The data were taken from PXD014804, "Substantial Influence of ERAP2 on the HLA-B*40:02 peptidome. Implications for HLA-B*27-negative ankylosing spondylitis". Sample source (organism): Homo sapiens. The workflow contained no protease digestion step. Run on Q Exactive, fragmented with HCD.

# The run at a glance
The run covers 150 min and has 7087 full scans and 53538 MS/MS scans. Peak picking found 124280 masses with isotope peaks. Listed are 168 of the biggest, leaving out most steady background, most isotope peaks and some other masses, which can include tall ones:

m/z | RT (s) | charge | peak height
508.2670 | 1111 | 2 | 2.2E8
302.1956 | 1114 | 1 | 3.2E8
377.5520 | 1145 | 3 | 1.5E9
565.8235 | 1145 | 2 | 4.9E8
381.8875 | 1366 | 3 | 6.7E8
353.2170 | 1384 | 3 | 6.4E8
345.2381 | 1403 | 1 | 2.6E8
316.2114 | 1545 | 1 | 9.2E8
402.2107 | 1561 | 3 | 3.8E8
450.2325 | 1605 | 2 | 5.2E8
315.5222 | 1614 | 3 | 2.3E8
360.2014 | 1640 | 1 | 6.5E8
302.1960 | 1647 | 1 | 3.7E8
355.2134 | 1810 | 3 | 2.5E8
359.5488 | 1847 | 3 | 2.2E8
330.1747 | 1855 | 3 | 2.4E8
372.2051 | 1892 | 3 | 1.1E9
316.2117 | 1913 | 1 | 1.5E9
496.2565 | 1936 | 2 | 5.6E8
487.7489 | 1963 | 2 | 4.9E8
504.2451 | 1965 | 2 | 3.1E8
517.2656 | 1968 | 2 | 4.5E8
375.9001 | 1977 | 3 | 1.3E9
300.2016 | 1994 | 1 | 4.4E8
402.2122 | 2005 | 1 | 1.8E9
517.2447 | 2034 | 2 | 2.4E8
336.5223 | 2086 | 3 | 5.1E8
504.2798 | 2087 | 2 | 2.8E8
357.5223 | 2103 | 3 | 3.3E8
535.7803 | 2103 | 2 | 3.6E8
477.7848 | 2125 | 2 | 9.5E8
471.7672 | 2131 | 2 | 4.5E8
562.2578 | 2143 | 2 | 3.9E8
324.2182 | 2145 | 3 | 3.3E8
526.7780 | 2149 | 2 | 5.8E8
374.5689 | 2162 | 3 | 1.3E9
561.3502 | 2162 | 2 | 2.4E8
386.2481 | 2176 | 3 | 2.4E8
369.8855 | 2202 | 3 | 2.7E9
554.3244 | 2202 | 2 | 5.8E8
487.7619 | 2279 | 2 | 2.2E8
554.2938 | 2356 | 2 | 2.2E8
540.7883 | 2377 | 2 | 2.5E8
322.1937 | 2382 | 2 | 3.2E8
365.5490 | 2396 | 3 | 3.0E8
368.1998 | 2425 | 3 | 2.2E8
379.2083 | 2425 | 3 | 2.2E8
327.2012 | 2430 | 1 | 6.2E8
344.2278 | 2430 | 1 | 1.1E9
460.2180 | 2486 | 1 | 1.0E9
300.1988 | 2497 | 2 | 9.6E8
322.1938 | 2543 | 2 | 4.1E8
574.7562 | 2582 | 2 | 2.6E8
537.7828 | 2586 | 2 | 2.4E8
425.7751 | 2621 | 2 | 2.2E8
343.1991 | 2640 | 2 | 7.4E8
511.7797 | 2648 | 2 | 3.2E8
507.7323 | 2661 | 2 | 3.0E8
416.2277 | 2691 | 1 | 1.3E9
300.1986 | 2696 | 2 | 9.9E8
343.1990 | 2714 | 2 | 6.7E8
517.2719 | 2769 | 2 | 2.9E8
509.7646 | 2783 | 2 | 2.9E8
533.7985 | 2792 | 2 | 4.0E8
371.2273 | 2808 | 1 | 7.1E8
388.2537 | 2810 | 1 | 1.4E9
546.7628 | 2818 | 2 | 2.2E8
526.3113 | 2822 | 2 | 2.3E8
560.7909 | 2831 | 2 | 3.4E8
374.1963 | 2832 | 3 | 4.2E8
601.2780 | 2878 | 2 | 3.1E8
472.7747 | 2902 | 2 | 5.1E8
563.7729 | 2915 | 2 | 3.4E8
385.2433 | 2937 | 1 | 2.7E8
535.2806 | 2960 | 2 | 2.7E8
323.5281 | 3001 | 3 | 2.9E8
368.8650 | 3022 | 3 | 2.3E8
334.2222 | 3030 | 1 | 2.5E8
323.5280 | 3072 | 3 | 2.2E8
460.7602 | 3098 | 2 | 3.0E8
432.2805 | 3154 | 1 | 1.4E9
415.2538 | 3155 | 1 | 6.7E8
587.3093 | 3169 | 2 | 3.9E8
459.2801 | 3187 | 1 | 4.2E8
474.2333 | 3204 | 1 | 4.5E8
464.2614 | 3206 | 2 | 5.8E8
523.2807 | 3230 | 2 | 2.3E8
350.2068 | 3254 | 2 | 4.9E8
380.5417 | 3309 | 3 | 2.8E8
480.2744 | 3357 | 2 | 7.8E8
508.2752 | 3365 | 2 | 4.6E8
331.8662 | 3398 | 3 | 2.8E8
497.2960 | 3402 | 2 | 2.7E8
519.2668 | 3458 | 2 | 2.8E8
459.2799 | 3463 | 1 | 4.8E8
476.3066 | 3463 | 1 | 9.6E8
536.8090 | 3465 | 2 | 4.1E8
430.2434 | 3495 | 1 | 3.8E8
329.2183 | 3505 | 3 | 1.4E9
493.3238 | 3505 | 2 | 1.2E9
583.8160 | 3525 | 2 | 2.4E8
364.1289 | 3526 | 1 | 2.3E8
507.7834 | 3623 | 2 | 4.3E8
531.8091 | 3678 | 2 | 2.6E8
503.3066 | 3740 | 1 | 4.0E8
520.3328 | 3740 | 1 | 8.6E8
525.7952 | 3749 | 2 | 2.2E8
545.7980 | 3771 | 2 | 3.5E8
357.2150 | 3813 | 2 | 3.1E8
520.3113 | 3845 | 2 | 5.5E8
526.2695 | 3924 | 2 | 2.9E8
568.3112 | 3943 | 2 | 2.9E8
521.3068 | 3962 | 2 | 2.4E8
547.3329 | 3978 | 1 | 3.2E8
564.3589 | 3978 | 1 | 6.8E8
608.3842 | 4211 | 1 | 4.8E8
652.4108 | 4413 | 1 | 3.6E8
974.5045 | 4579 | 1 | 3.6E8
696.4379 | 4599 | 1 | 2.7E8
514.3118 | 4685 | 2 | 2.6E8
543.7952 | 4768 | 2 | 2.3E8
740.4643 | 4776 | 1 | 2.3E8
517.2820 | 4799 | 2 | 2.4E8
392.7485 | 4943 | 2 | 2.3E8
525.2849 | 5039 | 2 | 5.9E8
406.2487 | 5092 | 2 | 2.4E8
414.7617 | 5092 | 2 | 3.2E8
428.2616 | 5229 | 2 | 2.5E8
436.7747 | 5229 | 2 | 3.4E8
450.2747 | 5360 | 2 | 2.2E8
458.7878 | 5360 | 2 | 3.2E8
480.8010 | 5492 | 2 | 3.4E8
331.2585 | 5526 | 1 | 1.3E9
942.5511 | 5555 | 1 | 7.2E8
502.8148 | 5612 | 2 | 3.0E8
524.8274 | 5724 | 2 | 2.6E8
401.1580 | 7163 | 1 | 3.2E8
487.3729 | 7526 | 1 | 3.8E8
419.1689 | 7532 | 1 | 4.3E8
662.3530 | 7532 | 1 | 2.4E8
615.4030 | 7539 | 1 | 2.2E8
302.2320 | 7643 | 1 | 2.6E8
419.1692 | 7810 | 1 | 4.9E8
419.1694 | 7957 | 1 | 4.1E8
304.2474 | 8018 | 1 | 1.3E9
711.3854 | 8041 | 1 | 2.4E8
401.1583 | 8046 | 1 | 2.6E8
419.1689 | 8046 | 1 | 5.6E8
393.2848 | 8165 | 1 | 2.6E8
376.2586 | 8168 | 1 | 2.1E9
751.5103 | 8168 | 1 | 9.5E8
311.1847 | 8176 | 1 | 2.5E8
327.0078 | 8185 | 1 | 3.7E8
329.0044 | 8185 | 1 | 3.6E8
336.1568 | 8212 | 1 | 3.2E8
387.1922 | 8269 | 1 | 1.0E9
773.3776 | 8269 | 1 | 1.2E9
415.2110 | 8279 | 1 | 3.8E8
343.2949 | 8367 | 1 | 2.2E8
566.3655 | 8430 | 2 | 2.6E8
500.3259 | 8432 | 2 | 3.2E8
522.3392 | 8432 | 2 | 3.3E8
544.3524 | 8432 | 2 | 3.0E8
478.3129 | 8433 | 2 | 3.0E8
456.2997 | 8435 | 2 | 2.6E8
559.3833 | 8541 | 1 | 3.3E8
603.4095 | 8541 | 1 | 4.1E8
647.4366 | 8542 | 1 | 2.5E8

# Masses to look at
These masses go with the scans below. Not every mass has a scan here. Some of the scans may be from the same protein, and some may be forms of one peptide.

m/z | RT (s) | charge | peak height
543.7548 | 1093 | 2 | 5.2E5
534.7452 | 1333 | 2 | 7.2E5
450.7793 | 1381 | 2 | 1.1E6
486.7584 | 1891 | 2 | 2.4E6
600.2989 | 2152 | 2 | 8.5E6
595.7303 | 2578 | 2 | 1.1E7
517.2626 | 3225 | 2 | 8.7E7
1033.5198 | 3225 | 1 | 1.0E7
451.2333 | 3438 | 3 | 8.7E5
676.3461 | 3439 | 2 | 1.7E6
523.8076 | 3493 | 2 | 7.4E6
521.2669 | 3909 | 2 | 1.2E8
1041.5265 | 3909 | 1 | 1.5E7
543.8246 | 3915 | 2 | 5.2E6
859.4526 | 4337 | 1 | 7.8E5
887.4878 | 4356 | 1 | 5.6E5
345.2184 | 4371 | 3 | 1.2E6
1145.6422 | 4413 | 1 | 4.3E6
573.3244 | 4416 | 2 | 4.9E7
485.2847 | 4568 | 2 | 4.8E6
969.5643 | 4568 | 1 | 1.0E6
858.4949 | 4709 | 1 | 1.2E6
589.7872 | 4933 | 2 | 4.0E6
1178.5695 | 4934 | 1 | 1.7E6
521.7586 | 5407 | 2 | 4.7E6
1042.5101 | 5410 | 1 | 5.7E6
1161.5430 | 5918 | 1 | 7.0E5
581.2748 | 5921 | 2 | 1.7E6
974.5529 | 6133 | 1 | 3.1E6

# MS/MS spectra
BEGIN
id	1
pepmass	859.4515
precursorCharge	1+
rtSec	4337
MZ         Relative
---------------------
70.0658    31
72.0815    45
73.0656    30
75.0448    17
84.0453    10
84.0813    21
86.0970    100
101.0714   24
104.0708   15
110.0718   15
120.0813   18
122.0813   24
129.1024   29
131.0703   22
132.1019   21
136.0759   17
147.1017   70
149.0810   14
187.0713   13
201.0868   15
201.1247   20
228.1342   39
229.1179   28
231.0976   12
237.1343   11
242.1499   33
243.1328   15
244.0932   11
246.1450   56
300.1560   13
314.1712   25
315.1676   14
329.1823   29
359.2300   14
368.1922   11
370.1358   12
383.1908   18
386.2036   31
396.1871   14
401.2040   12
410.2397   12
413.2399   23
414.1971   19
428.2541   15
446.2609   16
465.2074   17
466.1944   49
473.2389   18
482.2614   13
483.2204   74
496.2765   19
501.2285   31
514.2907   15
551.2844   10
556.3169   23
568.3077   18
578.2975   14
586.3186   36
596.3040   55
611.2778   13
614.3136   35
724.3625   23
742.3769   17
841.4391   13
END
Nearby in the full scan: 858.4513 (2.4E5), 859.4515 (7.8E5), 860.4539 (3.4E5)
Labelled peaks: 246.15 is y2, 359.23 is y3, 446.26 is y4, 187.07 is b2, 244.09 is b3, 414.20 is b5, 501.23 is b6, 614.31 is b7, 742.38 is b8, 228.13 is y2-H2O, 428.25 is y4-H2O, 396.19 is b5-H2O, 483.22 is b6-H2O, 596.30 is b7-H2O, 724.36 is b8-H2O, 386.20 is a5, 473.24 is a6, 586.32 is a7, 841.44 is precursor-H2O, 315.17 is GGLS internal, 329.18 is SLQ internal, 72.08 is V immonium, 84.05 is E-H2O immonium, 86.10 is L/I immonium, 101.07 is Q immonium
Possible identities:
* GEGGLSLQV (98%)
Source protein: Helicase MOV-10 (MOV10, Q9HCE1)

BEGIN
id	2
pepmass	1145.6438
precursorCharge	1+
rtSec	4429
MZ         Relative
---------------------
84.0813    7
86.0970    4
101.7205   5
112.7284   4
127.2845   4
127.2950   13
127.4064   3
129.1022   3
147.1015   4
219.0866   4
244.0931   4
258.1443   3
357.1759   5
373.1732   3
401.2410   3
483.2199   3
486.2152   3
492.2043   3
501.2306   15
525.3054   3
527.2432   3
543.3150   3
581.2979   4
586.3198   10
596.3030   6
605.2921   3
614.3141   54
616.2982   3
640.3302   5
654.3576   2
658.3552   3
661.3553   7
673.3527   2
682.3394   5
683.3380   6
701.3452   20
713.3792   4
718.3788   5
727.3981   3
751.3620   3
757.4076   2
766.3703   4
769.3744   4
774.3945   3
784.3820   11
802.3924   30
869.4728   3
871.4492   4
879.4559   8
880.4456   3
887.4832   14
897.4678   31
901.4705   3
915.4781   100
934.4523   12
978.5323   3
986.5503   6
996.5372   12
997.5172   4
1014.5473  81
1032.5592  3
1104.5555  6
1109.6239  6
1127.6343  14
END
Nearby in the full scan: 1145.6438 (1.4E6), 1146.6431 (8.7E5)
Labelled peaks: 258.14 is b2, 373.17 is b3, 501.23 is b5, 614.31 is b6, 701.35 is b7, 802.39 is b8, 915.48 is b9, 1014.55 is b10, 483.22 is b5-H2O, 596.30 is b6-H2O, 683.34 is b7-H2O, 784.38 is b8-H2O, 897.47 is b9-H2O, 996.54 is b10-H2O, 997.52 is b10-NH3, 586.32 is a6, 673.35 is a7, 774.39 is a8, 887.48 is a9, 986.55 is a10, 1127.63 is precursor-H2O, 244.09 is DGA internal, 357.18 is DGAI internal, 401.24 is STIV internal, 84.08 is K-NH3 immonium, 86.10 is L/I immonium
Possible identities:
* KEDGAISTIVL (99%)
Source protein: T-complex protein 1 subunit theta (CCT8, P50990)

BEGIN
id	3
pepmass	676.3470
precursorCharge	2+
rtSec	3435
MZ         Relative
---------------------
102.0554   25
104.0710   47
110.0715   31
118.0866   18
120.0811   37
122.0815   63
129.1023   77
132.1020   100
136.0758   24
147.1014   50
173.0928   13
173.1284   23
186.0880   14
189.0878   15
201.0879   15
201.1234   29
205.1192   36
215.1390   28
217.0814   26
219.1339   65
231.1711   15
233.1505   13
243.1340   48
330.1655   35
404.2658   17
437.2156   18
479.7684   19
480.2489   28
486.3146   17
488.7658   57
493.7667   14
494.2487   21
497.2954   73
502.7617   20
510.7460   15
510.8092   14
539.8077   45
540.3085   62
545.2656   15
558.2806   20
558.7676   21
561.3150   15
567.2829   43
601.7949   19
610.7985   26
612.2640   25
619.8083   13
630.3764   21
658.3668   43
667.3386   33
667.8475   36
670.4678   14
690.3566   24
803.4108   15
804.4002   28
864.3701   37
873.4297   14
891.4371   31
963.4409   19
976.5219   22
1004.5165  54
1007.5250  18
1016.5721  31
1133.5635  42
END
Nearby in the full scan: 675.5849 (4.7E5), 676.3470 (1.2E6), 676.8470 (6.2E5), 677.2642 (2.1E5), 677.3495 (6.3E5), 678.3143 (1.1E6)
Labelled peaks: 132.10 is y1, 219.13 is y2, 561.32 is b4, 690.36 is b5, 804.40 is b6, 891.44 is b7, 1004.52 is b8, 502.76 is b8++, 1133.56 is b9, 567.28 is b9++, 610.80 is b10++, 201.12 is y2-H2O, 330.17 is y3-H2O, 873.43 is b7-H2O, 437.22 is b7-H2O++, 494.25 is b8-NH3++, 558.28 is b9-H2O++, 558.77 is b9-NH3++, 601.79 is b10-H2O++, 976.52 is a8, 667.34 is precursor-H2O++, 102.06 is E immonium, 120.08 is F immonium
Possible identities:
* REKFENSIESL (99%)
Source protein: Serine beta-lactamase-like protein LACTB, mitochondrial (LACTB, P83111)

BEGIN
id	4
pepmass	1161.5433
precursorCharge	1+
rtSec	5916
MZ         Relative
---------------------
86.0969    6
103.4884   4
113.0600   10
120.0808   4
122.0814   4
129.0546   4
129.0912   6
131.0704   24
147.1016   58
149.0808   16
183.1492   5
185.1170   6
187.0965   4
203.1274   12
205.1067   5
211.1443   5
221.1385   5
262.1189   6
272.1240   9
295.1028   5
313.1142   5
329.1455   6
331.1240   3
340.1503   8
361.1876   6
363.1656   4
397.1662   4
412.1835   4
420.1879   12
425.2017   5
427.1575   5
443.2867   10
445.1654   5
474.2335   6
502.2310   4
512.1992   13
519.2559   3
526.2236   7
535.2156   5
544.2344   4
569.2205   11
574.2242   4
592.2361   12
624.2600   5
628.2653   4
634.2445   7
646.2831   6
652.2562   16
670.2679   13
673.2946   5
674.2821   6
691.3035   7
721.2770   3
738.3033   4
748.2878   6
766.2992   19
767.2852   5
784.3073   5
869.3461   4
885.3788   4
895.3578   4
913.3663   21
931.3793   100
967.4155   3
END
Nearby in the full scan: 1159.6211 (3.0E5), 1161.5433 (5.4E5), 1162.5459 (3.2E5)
Labelled peaks: 340.15 is b3, 512.20 is b5, 569.22 is b6, 670.27 is b7, 784.31 is b8, 931.38 is b9, 652.26 is b7-H2O, 766.30 is b8-H2O, 767.29 is b8-NH3, 913.37 is b9-H2O, 272.12 is VGD internal, 329.15 is VGDG internal, 331.12 is GDGT internal, 361.19 is NFV internal, 363.17 is TNF internal, 420.19 is GTNF internal, 86.10 is L/I immonium, 120.08 is F immonium
Possible identities:
* [Gln->pyro-Glu]-QEVGDGTNFVL (99%)
Source protein: T-complex protein 1 subunit theta (CCT8, P50990)

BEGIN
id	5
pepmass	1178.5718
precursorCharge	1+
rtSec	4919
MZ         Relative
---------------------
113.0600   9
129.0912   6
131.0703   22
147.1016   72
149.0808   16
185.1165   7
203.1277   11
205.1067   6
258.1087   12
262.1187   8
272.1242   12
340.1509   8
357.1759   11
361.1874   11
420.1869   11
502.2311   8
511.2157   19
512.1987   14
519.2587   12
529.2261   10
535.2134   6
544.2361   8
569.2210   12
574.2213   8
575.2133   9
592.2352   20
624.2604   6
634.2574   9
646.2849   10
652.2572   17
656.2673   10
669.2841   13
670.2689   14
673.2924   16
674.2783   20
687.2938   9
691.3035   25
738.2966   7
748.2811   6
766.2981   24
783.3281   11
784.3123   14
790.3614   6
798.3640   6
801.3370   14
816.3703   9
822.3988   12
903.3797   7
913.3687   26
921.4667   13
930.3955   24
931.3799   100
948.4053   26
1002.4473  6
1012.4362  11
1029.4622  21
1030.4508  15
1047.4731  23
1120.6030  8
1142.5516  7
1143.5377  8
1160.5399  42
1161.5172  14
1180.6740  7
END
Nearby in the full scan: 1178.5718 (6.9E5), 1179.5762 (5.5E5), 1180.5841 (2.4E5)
Against scan 4, this peptide measures about 17.03 Da heavier. Shifted by that mass: scan 4's b3 to 357.18, b5 to 529.23, b7 to 687.29, b8 to 801.34, b9 to 948.41.
Labelled peaks: 822.40 is y8, 921.47 is y9, 258.11 is b2, 357.18 is b3, 529.23 is b5, 687.29 is b7, 801.34 is b8, 948.41 is b9, 1047.47 is b10, 511.22 is b5-H2O, 512.20 is b5-NH3, 569.22 is b6-NH3, 669.28 is b7-H2O, 670.27 is b7-NH3, 783.33 is b8-H2O, 784.31 is b8-NH3, 930.40 is b9-H2O, 931.38 is b9-NH3, 1029.46 is b10-H2O, 1030.45 is b10-NH3, 262.12 is NF internal, 272.12 is VGD internal, 361.19 is NFV internal, 420.19 is GTNF internal
Possible identities:
* QEVGDGTNFVL (99%)
Source protein: T-complex protein 1 subunit theta (CCT8, P50990)

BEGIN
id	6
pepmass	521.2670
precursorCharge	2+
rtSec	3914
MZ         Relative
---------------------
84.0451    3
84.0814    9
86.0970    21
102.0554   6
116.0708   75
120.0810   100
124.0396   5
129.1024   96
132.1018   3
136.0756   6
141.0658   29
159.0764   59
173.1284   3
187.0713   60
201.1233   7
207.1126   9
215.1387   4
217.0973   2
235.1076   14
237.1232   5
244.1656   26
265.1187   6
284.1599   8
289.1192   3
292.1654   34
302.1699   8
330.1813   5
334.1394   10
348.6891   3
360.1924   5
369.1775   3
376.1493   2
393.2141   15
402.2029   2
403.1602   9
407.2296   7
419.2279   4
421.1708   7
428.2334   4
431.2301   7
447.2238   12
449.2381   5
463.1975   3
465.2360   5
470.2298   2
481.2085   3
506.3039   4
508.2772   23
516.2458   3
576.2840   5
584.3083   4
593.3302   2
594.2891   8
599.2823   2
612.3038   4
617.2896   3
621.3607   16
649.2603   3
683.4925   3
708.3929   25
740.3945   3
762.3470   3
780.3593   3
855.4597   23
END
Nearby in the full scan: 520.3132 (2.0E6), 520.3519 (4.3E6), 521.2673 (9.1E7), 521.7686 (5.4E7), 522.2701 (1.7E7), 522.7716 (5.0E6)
Labelled peaks: 116.07 is y1, 244.17 is y2, 407.23 is y3, 508.28 is y4, 621.36 is y5, 708.39 is y6, 855.46 is y7, 428.23 is y7++, 187.07 is b2, 334.14 is b3, 421.17 is b4, 419.23 is y7-H2O++, 403.16 is b4-H2O, 516.25 is b5-H2O, 617.29 is b6-H2O, 780.36 is b7-H2O, 159.08 is a2, 173.13 is SI-CO internal, 201.12 is SI internal, 207.11 is FS-CO internal, 215.14 is IT internal, 217.10 is FS-H2O internal, 235.11 is FS internal, 237.12 is TY-CO internal, 265.12 is TY internal, 284.16 is SIT-H2O internal, 292.17 is YK internal, 302.17 is SIT internal, 393.21 is TYK internal, 449.24 is FSIT internal, 465.24 is SITY internal, 84.05 is E-H2O immonium, 84.08 is K-NH3 immonium, 86.10 is L/I immonium, 102.06 is E immonium, 120.08 is F immonium, 136.08 is Y immonium
Possible identities:
* GEFSITYKP (99%)
Source protein: Small ribosomal subunit protein uS19 (RPS15, P62841)

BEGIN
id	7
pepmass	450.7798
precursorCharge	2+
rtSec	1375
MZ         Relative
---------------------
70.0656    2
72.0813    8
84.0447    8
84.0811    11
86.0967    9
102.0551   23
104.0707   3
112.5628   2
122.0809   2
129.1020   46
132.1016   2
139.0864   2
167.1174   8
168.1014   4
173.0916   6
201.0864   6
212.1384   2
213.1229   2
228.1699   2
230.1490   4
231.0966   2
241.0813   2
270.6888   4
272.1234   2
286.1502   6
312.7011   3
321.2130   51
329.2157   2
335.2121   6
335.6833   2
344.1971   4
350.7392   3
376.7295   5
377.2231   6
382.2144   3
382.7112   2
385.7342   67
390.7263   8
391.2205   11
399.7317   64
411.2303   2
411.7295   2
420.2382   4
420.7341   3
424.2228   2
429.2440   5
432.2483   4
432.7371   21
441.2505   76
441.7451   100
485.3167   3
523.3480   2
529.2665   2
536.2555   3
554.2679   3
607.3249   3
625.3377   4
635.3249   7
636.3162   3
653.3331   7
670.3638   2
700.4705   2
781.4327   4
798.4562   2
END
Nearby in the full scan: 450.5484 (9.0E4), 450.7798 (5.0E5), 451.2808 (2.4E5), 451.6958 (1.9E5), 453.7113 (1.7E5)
Labelled peaks: 132.10 is y1, 700.47 is y7, 350.74 is y7++, 201.09 is b2, 272.12 is b3, 173.09 is a2, 72.08 is V immonium, 84.04 is E-H2O immonium, 84.08 is K-NH3 immonium, 86.10 is L/I immonium, 102.06 is E immonium
Possible identities:
* AEAVKKAAL (35%)
Source protein: ATP-binding cassette sub-family D member 1 (ABCD1, P33897), if the peptide is right

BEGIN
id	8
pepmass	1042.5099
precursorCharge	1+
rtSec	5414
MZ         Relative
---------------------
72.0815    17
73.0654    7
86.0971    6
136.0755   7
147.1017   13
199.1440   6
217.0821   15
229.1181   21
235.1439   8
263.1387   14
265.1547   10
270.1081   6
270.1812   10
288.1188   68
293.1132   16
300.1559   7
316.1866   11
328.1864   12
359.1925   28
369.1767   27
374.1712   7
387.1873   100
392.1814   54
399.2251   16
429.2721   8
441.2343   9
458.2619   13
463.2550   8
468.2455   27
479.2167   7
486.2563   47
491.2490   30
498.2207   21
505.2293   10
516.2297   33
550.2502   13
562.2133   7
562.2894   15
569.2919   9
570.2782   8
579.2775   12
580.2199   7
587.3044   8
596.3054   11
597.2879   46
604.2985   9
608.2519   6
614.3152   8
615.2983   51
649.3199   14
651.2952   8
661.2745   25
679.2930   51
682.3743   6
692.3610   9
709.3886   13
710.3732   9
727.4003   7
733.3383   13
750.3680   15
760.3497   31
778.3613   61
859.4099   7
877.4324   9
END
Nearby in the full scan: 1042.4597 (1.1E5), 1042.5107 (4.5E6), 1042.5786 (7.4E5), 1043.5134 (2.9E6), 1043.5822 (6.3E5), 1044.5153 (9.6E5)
Labelled peaks: 265.15 is y2, 217.08 is b2, 288.12 is b3, 387.19 is b4, 486.26 is b5, 615.30 is b6, 778.36 is b7, 877.43 is b8, 369.18 is b4-H2O, 468.25 is b5-H2O, 597.29 is b6-H2O, 760.35 is b7-H2O, 359.19 is a4, 458.26 is a5, 587.30 is a6, 750.37 is a7, 199.14 is VV internal, 229.12 is VE internal, 235.14 is YV-CO internal, 263.14 is YV internal, 270.18 is AVV internal, 293.11 is EY internal, 300.16 is EAV internal, 328.19 is VVE internal, 374.17 is VEY-H2O internal, 392.18 is VEY internal, 399.23 is EAVV internal, 491.25 is VVEY internal, 72.08 is V immonium, 136.08 is Y immonium
Possible identities:
* SEAVVEYVF (99%)
Source protein: Staphylococcal nuclease domain-containing protein 1 (SND1, Q7KZF4)

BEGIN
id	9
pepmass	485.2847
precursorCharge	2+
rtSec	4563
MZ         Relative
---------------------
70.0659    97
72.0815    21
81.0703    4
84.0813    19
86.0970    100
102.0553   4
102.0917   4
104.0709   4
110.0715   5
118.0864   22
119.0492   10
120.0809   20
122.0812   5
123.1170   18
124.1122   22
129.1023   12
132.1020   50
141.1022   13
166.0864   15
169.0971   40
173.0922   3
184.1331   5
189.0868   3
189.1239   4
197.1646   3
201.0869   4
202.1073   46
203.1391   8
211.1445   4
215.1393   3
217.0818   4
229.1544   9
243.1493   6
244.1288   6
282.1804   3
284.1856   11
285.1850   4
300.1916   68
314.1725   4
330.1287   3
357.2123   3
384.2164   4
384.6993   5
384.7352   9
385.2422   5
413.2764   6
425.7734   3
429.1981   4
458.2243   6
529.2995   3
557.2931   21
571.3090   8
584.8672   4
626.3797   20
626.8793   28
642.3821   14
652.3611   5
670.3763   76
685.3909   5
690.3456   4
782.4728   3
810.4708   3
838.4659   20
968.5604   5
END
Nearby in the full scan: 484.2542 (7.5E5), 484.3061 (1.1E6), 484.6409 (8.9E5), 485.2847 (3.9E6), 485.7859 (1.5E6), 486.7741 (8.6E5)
Labelled peaks: 132.10 is y1, 203.14 is y2, 300.19 is y3, 413.28 is y4, 244.13 is b2, 458.22 is b4, 557.29 is b5, 670.38 is b6, 384.22 is b7++, 838.47 is b8, 282.18 is y3-H2O, 652.36 is b6-H2O, 529.30 is a5, 642.38 is a6, 810.47 is a8, 141.10 is PA-CO internal, 169.10 is PA internal, 211.14 is LP internal, 314.17 is DVV internal, 330.13 is DDV internal, 429.20 is DDVV internal, 70.07 is P immonium, 72.08 is V immonium, 84.08 is K-NH3 immonium, 86.10 is L/I immonium
Possible identities:
* KDDVVLPAL (98%)
Source protein: TBC1 domain family member 15 (TBC1D15, Q8TC07)

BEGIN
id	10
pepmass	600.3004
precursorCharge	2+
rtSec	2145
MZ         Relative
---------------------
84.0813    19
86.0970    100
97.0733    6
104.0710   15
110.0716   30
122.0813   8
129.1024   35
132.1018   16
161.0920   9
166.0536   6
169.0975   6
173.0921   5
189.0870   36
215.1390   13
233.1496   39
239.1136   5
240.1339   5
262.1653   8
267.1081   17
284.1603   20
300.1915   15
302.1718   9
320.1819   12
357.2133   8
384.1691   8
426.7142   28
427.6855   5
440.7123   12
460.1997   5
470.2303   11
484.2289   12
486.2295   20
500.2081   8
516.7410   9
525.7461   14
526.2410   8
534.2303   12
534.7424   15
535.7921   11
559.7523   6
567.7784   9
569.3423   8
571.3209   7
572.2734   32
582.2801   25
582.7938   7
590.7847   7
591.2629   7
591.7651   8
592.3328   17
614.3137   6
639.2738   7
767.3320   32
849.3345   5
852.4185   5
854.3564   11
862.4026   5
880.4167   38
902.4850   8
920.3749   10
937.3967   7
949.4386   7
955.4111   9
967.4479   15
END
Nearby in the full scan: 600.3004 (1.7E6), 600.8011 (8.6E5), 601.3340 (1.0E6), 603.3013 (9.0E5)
Labelled peaks: 132.10 is y1, 233.15 is y2, 320.18 is y3, 267.11 is b2, 639.27 is b5, 767.33 is b7, 384.17 is b7++, 880.42 is b8, 440.71 is b8++, 967.45 is b9, 484.23 is b9++, 215.14 is y2-H2O, 302.17 is y3-H2O, 862.40 is b8-H2O, 949.44 is b9-H2O, 525.75 is b10-H2O++, 526.24 is b10-NH3++, 239.11 is a2, 852.42 is a8, 161.09 is ST-CO internal, 189.09 is ST internal, 84.08 is K-NH3 immonium, 86.10 is L/I immonium, 110.07 is H immonium
Possible identities:
* HEKEDGAISTI (98%)
Source protein: T-complex protein 1 subunit theta (CCT8, P50990)

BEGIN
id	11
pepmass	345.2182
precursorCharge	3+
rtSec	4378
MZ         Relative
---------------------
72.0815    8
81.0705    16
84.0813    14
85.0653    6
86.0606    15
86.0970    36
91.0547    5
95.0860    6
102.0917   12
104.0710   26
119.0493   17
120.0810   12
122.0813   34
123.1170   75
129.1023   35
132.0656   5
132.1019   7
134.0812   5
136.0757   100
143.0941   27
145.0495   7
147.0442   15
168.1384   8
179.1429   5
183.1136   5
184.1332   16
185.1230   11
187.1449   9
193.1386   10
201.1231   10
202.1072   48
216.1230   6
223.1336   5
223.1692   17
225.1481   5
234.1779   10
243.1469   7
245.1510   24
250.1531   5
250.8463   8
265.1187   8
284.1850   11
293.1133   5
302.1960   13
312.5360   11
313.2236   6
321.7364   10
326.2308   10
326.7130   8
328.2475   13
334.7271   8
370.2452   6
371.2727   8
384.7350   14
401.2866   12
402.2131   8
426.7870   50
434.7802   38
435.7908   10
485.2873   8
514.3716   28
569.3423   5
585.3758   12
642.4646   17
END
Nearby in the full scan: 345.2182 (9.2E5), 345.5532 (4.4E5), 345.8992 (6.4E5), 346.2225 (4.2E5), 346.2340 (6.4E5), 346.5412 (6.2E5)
Labelled peaks: 132.10 is y1, 401.29 is y3, 514.37 is y4, 642.46 is y5, 321.74 is y5++, 371.27 is y6++, 435.79 is y7++, 293.11 is b2, 313.22 is y5-NH3++, 426.79 is y7-H2O++, 265.12 is a2, 72.08 is V immonium, 84.08 is K-NH3 immonium, 86.10 is L/I immonium, 136.08 is Y immonium
Possible identities:
* YEVKLRLL (99%)
Source protein: Helicase MOV-10 (MOV10, Q9HCE1)

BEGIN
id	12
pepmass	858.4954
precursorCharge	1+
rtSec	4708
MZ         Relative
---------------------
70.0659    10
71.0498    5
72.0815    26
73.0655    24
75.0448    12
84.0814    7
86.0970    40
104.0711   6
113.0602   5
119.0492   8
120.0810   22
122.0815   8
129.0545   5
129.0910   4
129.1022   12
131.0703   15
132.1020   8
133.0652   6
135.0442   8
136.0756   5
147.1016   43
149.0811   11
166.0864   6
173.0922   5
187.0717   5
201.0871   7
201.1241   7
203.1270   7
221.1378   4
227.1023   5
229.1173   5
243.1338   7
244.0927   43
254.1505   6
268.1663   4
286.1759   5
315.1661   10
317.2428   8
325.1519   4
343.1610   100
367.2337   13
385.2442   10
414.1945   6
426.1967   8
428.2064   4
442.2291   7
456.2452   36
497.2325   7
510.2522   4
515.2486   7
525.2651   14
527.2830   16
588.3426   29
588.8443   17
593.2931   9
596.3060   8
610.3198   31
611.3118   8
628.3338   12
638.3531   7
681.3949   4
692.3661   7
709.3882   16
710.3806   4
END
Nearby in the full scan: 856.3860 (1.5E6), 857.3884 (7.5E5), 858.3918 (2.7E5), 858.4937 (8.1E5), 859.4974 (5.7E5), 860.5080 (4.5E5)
Labelled peaks: 132.10 is y1, 244.09 is b2, 343.16 is b3, 456.25 is b4, 527.28 is b5, 628.33 is b6, 385.24 is y4-H2O, 510.25 is b5-NH3, 610.32 is b6-H2O, 709.39 is b7-H2O, 315.17 is a3, 173.09 is AT internal, 201.12 is TV internal, 229.12 is EV internal, 268.17 is IAT-H2O internal, 286.18 is IAT internal, 72.08 is V immonium, 86.10 is L/I immonium
Possible identities:
* NEVIATVL (99%)
Source protein: Kelch-like protein 6 (KLHL6, Q8WZ60)

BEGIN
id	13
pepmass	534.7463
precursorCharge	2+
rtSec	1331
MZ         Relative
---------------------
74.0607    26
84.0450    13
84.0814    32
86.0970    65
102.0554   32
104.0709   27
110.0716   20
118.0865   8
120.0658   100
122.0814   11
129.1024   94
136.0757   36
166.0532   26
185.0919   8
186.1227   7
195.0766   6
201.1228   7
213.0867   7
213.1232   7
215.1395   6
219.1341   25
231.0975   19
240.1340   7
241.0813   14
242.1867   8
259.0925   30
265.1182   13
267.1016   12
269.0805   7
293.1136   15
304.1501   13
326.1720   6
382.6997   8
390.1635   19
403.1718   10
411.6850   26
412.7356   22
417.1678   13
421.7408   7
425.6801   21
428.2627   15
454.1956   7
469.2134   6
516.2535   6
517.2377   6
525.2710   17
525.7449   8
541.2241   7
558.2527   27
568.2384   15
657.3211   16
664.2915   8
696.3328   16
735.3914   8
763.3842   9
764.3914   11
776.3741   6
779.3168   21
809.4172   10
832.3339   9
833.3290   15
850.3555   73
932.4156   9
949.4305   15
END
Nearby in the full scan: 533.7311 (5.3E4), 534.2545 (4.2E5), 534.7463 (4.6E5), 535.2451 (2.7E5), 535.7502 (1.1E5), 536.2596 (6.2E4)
Labelled peaks: 120.07 is y1, 219.13 is y2, 776.37 is y7, 293.11 is b2, 664.29 is b5, 779.32 is b6, 390.16 is b6++, 850.36 is b7, 425.68 is b7++, 949.43 is b8, 102.06 is y1-H2O, 201.12 is y2-H2O, 832.33 is b7-H2O, 833.33 is b7-NH3, 417.17 is b7-NH3++, 932.42 is b8-NH3, 265.12 is a2, 525.74 is precursor-H2O++, 74.06 is T immonium, 84.05 is E-H2O immonium, 84.08 is K-NH3 immonium, 136.08 is Y immonium
Possible identities:
* YEKENDAVT (99%)
Source protein: Vacuolar protein sorting-associated protein 35 (VPS35, Q96QK1)

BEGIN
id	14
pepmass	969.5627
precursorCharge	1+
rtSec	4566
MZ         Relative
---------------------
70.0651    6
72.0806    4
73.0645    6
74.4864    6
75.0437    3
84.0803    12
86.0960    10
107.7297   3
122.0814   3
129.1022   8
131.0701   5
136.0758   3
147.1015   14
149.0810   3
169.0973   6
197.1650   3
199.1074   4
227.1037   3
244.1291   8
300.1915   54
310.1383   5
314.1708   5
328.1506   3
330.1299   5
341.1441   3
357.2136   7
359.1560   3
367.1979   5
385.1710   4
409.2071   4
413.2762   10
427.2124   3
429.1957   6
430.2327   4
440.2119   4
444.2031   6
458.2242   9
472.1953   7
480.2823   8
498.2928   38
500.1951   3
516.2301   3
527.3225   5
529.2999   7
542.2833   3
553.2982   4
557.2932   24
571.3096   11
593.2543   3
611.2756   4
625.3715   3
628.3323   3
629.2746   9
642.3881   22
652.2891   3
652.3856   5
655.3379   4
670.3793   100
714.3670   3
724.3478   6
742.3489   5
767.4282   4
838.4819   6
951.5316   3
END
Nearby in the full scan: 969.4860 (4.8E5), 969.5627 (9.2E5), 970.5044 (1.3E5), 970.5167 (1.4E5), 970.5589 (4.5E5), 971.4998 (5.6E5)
Same neutral mass as scan 9, in a different charge state and at about the same time. Recurring here: that scan's b2, b4, b5, b6, y3 and y4.
Labelled peaks: 300.19 is y3, 413.28 is y4, 244.13 is b2, 359.16 is b3, 458.22 is b4, 557.29 is b5, 670.38 is b6, 767.43 is b7, 440.21 is b4-H2O, 430.23 is a4, 529.30 is a5, 169.10 is PA internal, 314.17 is DVV internal, 330.13 is DDV internal, 429.20 is DDVV internal, 70.07 is P immonium, 72.08 is V immonium, 84.08 is K-NH3 immonium, 86.10 is L/I immonium
Possible identities:
* KDDVVLPAL (99%)
Source protein: TBC1 domain family member 15 (TBC1D15, Q8TC07)

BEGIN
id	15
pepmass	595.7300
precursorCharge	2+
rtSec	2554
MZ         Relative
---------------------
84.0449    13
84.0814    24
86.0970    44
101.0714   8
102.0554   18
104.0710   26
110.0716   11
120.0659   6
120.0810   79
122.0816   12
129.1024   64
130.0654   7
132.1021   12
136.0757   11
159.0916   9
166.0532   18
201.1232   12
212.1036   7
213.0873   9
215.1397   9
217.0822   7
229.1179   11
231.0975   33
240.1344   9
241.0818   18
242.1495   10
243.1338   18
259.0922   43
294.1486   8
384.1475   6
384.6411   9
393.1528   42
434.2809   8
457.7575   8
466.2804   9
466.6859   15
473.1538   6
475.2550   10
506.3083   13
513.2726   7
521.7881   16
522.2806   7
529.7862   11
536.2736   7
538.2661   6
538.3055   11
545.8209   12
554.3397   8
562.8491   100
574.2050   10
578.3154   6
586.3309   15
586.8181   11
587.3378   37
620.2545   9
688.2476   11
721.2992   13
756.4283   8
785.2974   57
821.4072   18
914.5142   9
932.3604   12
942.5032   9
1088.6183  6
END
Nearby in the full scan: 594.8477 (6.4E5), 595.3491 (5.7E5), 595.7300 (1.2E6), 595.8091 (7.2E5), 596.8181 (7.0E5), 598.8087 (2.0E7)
Labelled peaks: none made
Possible identities: unassigned

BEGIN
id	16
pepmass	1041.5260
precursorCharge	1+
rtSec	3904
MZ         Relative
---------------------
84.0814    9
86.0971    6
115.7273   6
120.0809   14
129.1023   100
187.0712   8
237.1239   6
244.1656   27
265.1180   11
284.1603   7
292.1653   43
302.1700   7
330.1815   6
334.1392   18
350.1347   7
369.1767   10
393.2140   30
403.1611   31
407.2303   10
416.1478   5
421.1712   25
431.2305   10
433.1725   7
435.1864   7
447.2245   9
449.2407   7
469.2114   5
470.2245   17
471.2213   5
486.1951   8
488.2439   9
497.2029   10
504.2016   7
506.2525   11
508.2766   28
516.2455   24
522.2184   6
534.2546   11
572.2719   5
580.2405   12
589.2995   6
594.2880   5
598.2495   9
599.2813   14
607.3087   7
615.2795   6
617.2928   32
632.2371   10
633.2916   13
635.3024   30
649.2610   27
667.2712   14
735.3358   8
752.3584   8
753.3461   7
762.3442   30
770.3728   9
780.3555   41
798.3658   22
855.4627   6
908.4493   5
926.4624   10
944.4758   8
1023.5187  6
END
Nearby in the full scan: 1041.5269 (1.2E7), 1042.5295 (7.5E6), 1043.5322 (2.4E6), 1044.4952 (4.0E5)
Same neutral mass as scan 6, in a different charge state and at about the same time. Shared peaks include that scan's b2, b3, b4, y2, y3, y4 and y7.
Labelled peaks: 244.17 is y2, 407.23 is y3, 508.28 is y4, 855.46 is y7, 187.07 is b2, 334.14 is b3, 421.17 is b4, 534.25 is b5, 635.30 is b6, 798.37 is b7, 926.46 is b8, 403.16 is b4-H2O, 516.25 is b5-H2O, 617.29 is b6-H2O, 780.36 is b7-H2O, 908.45 is b8-H2O, 607.31 is a6, 770.37 is a7, 1023.52 is precursor-H2O, 284.16 is SIT-H2O internal, 302.17 is SIT internal, 393.21 is TYK internal, 449.24 is FSIT internal, 84.08 is K-NH3 immonium, 86.10 is L/I immonium, 120.08 is F immonium
Possible identities:
* GEFSITYKP (99%)
Source protein: Small ribosomal subunit protein uS19 (RPS15, P62841)

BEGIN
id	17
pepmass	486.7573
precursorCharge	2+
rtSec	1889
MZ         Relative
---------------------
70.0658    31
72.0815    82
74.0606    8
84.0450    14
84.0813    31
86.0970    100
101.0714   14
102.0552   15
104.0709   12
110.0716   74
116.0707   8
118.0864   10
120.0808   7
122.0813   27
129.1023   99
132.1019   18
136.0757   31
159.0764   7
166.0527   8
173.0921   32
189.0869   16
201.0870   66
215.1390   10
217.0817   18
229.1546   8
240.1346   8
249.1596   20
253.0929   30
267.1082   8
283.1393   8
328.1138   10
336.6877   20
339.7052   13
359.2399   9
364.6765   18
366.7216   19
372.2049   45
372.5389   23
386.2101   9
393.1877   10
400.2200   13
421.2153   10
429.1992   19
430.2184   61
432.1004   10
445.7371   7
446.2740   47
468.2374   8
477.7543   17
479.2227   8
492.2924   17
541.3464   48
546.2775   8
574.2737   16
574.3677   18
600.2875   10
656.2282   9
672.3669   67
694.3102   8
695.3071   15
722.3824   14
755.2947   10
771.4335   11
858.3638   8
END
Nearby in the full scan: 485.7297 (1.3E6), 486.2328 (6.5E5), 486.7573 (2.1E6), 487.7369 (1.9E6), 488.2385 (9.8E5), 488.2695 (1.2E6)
Labelled peaks: 132.10 is y1, 359.24 is y3, 446.27 is y4, 574.37 is y5, 366.72 is y7++, 328.11 is b3, 421.22 is b8++, 84.05 is a1, 477.75 is precursor-H2O++, 84.08 is K-NH3 immonium, 86.10 is L/I immonium, 101.07 is Q immonium, 102.06 is E immonium
Possible identities:
* [Gln->pyro-Glu]-QESAKSARL (98%)
Source protein: Staphylococcal nuclease domain-containing protein 1 (SND1, Q7KZF4)

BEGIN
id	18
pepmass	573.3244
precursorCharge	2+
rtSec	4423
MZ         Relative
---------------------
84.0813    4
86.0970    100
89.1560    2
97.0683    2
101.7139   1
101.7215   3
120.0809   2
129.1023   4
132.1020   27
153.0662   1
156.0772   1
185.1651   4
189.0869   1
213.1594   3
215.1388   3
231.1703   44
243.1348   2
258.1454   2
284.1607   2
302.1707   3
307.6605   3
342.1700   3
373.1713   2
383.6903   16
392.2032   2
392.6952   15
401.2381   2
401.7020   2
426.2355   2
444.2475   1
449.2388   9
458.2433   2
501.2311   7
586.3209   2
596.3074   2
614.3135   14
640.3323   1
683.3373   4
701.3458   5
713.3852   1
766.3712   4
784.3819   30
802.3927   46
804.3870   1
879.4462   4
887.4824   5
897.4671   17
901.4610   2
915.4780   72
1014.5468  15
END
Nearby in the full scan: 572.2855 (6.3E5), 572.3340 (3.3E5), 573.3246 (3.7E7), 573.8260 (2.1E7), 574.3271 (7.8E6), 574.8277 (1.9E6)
The same neutral mass as scan 2, in a different charge state and at about the same time. Recurring here: scan 2's b2, b3, b5, b6, b7, b8, b9 and b10.
Labelled peaks: 132.10 is y1, 231.17 is y2, 258.15 is b2, 373.17 is b3, 501.23 is b5, 614.31 is b6, 307.66 is b6++, 701.35 is b7, 802.39 is b8, 401.70 is b8++, 915.48 is b9, 458.24 is b9++, 1014.55 is b10, 213.16 is y2-H2O, 596.31 is b6-H2O, 683.34 is b7-H2O, 342.17 is b7-H2O++, 784.38 is b8-H2O, 392.70 is b8-H2O++, 897.47 is b9-H2O, 449.24 is b9-H2O++, 586.32 is a6, 887.48 is a9, 189.09 is ST internal, 215.14 is TI internal, 284.16 is IST-H2O internal, 302.17 is IST internal, 401.24 is STIV internal, 84.08 is K-NH3 immonium, 86.10 is L/I immonium
Possible identities:
* KEDGAISTIVL (99%)
Source protein: T-complex protein 1 subunit theta (CCT8, P50990)

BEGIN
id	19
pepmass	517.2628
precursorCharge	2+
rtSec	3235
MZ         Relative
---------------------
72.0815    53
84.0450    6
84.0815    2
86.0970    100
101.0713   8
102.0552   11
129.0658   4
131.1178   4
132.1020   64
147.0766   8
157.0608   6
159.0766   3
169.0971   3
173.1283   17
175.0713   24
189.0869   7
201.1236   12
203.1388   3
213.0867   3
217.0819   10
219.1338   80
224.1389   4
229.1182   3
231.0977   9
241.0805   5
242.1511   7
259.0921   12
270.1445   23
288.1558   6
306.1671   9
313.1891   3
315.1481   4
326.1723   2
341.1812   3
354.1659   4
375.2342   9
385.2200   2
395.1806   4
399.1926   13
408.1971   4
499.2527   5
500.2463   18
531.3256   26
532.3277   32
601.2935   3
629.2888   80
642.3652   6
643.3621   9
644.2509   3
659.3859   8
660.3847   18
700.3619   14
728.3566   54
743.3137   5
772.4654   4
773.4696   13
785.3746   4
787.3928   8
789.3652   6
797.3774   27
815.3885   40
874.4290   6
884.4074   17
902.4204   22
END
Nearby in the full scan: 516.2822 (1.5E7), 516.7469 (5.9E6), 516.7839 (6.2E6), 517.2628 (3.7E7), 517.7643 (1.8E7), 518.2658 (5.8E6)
Labelled peaks: 132.10 is y1, 219.13 is y2, 306.17 is y3, 385.22 is b3, 500.25 is b4, 629.29 is b5, 315.15 is b5++, 728.36 is b6, 815.39 is b7, 408.20 is b7++, 902.42 is b8, 201.12 is y2-H2O, 288.16 is y3-H2O, 797.38 is b7-H2O, 399.19 is b7-H2O++, 884.41 is b8-H2O, 601.29 is a5, 700.36 is a6, 787.39 is a7, 874.43 is a8, 147.08 is SS-CO internal, 157.06 is SS-H2O internal, 175.07 is SS internal, 229.12 is DI internal, 72.08 is V immonium, 84.05 is E-H2O immonium, 86.10 is L/I immonium, 102.06 is E immonium
Possible identities:
* RDIDEVSSL (99%)
Source protein: T-complex protein 1 subunit theta (CCT8, P50990)
Probably co-isolated: EELQGVRSL, 2+, precursor 515.78. Ions: 259.09 is b2, 375.23 is y3, 531.33 is y5, 659.39 is y6, 772.47 is y7

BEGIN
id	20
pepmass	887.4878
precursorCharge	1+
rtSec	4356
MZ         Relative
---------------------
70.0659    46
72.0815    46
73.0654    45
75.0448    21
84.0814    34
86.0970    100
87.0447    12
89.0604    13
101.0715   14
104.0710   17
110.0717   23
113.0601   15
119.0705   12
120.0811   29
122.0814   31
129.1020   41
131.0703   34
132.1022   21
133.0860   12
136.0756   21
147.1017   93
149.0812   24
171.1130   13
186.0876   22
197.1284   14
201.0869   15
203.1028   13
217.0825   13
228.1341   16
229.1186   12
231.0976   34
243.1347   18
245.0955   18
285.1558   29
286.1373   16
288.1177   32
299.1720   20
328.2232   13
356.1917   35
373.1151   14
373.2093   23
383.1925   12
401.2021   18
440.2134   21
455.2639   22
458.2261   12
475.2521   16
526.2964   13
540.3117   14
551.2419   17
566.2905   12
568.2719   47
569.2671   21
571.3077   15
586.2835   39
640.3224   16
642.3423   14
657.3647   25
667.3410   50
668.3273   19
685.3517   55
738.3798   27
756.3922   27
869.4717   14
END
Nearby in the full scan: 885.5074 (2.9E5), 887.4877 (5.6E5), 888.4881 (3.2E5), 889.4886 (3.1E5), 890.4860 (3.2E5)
Labelled peaks: 132.10 is y1, 231.10 is b2, 288.12 is b3, 401.20 is b4, 458.23 is b5, 586.28 is b6, 685.35 is b7, 756.39 is b8, 383.19 is b4-H2O, 440.21 is b5-H2O, 568.27 is b6-H2O, 667.34 is b7-H2O, 668.33 is b7-NH3, 738.38 is b8-H2O, 203.10 is a2, 373.21 is a4, 869.47 is precursor-H2O, 228.13 is GLG internal, 285.16 is GQV internal, 299.17 is LGQ internal, 356.19 is GLGQ internal, 72.08 is V immonium, 86.10 is L/I immonium, 101.07 is Q immonium
Possible identities:
* TEGLGQVAL (99%)
Source protein: Cyclic AMP-responsive element-binding protein 3-like protein 3 (CREB3L3, Q68CJ9)

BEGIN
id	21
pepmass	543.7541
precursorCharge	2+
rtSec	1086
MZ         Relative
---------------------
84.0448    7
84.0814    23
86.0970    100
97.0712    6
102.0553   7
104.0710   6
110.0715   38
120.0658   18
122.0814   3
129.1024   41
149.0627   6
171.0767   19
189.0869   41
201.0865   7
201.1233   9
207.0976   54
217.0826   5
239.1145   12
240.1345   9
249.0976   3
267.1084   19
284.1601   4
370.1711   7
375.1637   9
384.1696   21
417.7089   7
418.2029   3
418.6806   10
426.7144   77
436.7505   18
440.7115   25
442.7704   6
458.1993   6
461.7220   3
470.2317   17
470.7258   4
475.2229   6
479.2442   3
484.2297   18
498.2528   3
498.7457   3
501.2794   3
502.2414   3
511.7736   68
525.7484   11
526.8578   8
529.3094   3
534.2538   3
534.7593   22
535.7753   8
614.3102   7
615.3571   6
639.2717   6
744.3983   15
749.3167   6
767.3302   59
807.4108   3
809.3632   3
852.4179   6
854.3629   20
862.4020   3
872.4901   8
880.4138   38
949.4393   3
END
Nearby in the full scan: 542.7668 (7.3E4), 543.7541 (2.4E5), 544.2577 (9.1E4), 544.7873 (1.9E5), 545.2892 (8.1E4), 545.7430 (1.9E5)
Relative to scan 10, the neutral mass is about 113.09 Da lighter. The peaks in common include scan 10's b2, b5, b7, b7++, b8, b8++ and b9++.
Labelled peaks: 120.07 is y1, 207.10 is y2, 949.44 is y9, 475.22 is y9++, 267.11 is b2, 639.27 is b5, 767.33 is b7, 384.17 is b7++, 880.41 is b8, 440.71 is b8++, 484.23 is b9++, 102.06 is y1-H2O, 189.09 is y2-H2O, 249.10 is b2-H2O, 749.32 is b7-H2O, 375.16 is b7-H2O++, 862.40 is b8-H2O, 239.11 is a2, 852.42 is a8, 201.12 is IS internal, 84.04 is E-H2O immonium, 84.08 is K-NH3 immonium, 86.10 is L/I immonium, 110.07 is H immonium
Possible identities:
* HEKEDGAIST (90%)
Source protein: T-complex protein 1 subunit theta (CCT8, P50990)

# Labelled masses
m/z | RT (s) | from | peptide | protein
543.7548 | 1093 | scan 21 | HEKEDGAIST | CCT8
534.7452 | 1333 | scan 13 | YEKENDAVT | VPS35
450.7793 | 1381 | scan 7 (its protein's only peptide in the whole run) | AEAVKKAAL (only a guess) | ABCD1, if the peptide is right (rests on one peptide)
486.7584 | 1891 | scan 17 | [Gln->pyro-Glu]-QESAKSARL | SND1
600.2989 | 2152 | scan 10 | HEKEDGAISTI | CCT8
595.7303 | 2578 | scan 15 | unknown | -
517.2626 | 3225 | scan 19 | RDIDEVSSL | CCT8
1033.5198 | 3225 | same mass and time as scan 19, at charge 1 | RDIDEVSSL | CCT8
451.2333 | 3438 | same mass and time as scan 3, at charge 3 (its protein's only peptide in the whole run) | REKFENSIESL | LACTB (rests on one peptide)
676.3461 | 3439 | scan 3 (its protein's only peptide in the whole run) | REKFENSIESL | LACTB (rests on one peptide)
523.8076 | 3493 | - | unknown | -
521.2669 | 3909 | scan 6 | GEFSITYKP | RPS15
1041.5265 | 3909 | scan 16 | GEFSITYKP | RPS15
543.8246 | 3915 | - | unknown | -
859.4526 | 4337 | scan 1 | GEGGLSLQV | MOV10
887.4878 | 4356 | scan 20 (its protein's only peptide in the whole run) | TEGLGQVAL | CREB3L3 (rests on one peptide)
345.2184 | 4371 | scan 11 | YEVKLRLL | MOV10
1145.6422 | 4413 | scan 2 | KEDGAISTIVL | CCT8
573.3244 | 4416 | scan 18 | KEDGAISTIVL | CCT8
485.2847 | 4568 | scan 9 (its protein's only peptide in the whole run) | KDDVVLPAL | TBC1D15 (rests on one peptide)
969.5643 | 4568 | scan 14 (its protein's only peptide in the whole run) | KDDVVLPAL | TBC1D15 (rests on one peptide)
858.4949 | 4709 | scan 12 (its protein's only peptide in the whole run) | NEVIATVL | KLHL6 (rests on one peptide)
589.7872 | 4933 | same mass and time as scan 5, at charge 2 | QEVGDGTNFVL | CCT8
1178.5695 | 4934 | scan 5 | QEVGDGTNFVL | CCT8
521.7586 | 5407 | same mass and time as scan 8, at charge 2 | SEAVVEYVF | SND1
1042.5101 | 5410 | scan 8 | SEAVVEYVF | SND1
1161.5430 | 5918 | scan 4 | [Gln->pyro-Glu]-QEVGDGTNFVL | CCT8
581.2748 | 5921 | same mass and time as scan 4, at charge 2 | [Gln->pyro-Glu]-QEVGDGTNFVL | CCT8
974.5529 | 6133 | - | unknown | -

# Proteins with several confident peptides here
- Scans 1 and 11: 2 peptides of Helicase MOV-10 (MOV10, Q9HCE1). These scans cover residues 336-343 and 987-995 of its 1003 residues.
- Scans 2, 4, 5, 10, 18, 19 and 21: 5 peptides of T-complex protein 1 subunit theta (CCT8, P50990). These scans cover residues 95-105, 155-163 and 365-377 of its 548 residues.
- Scans 8 and 17: 2 peptides of Staphylococcal nuclease domain-containing protein 1 (SND1, Q7KZF4). These scans cover residues 527-535 and 882-890 of its 910 residues.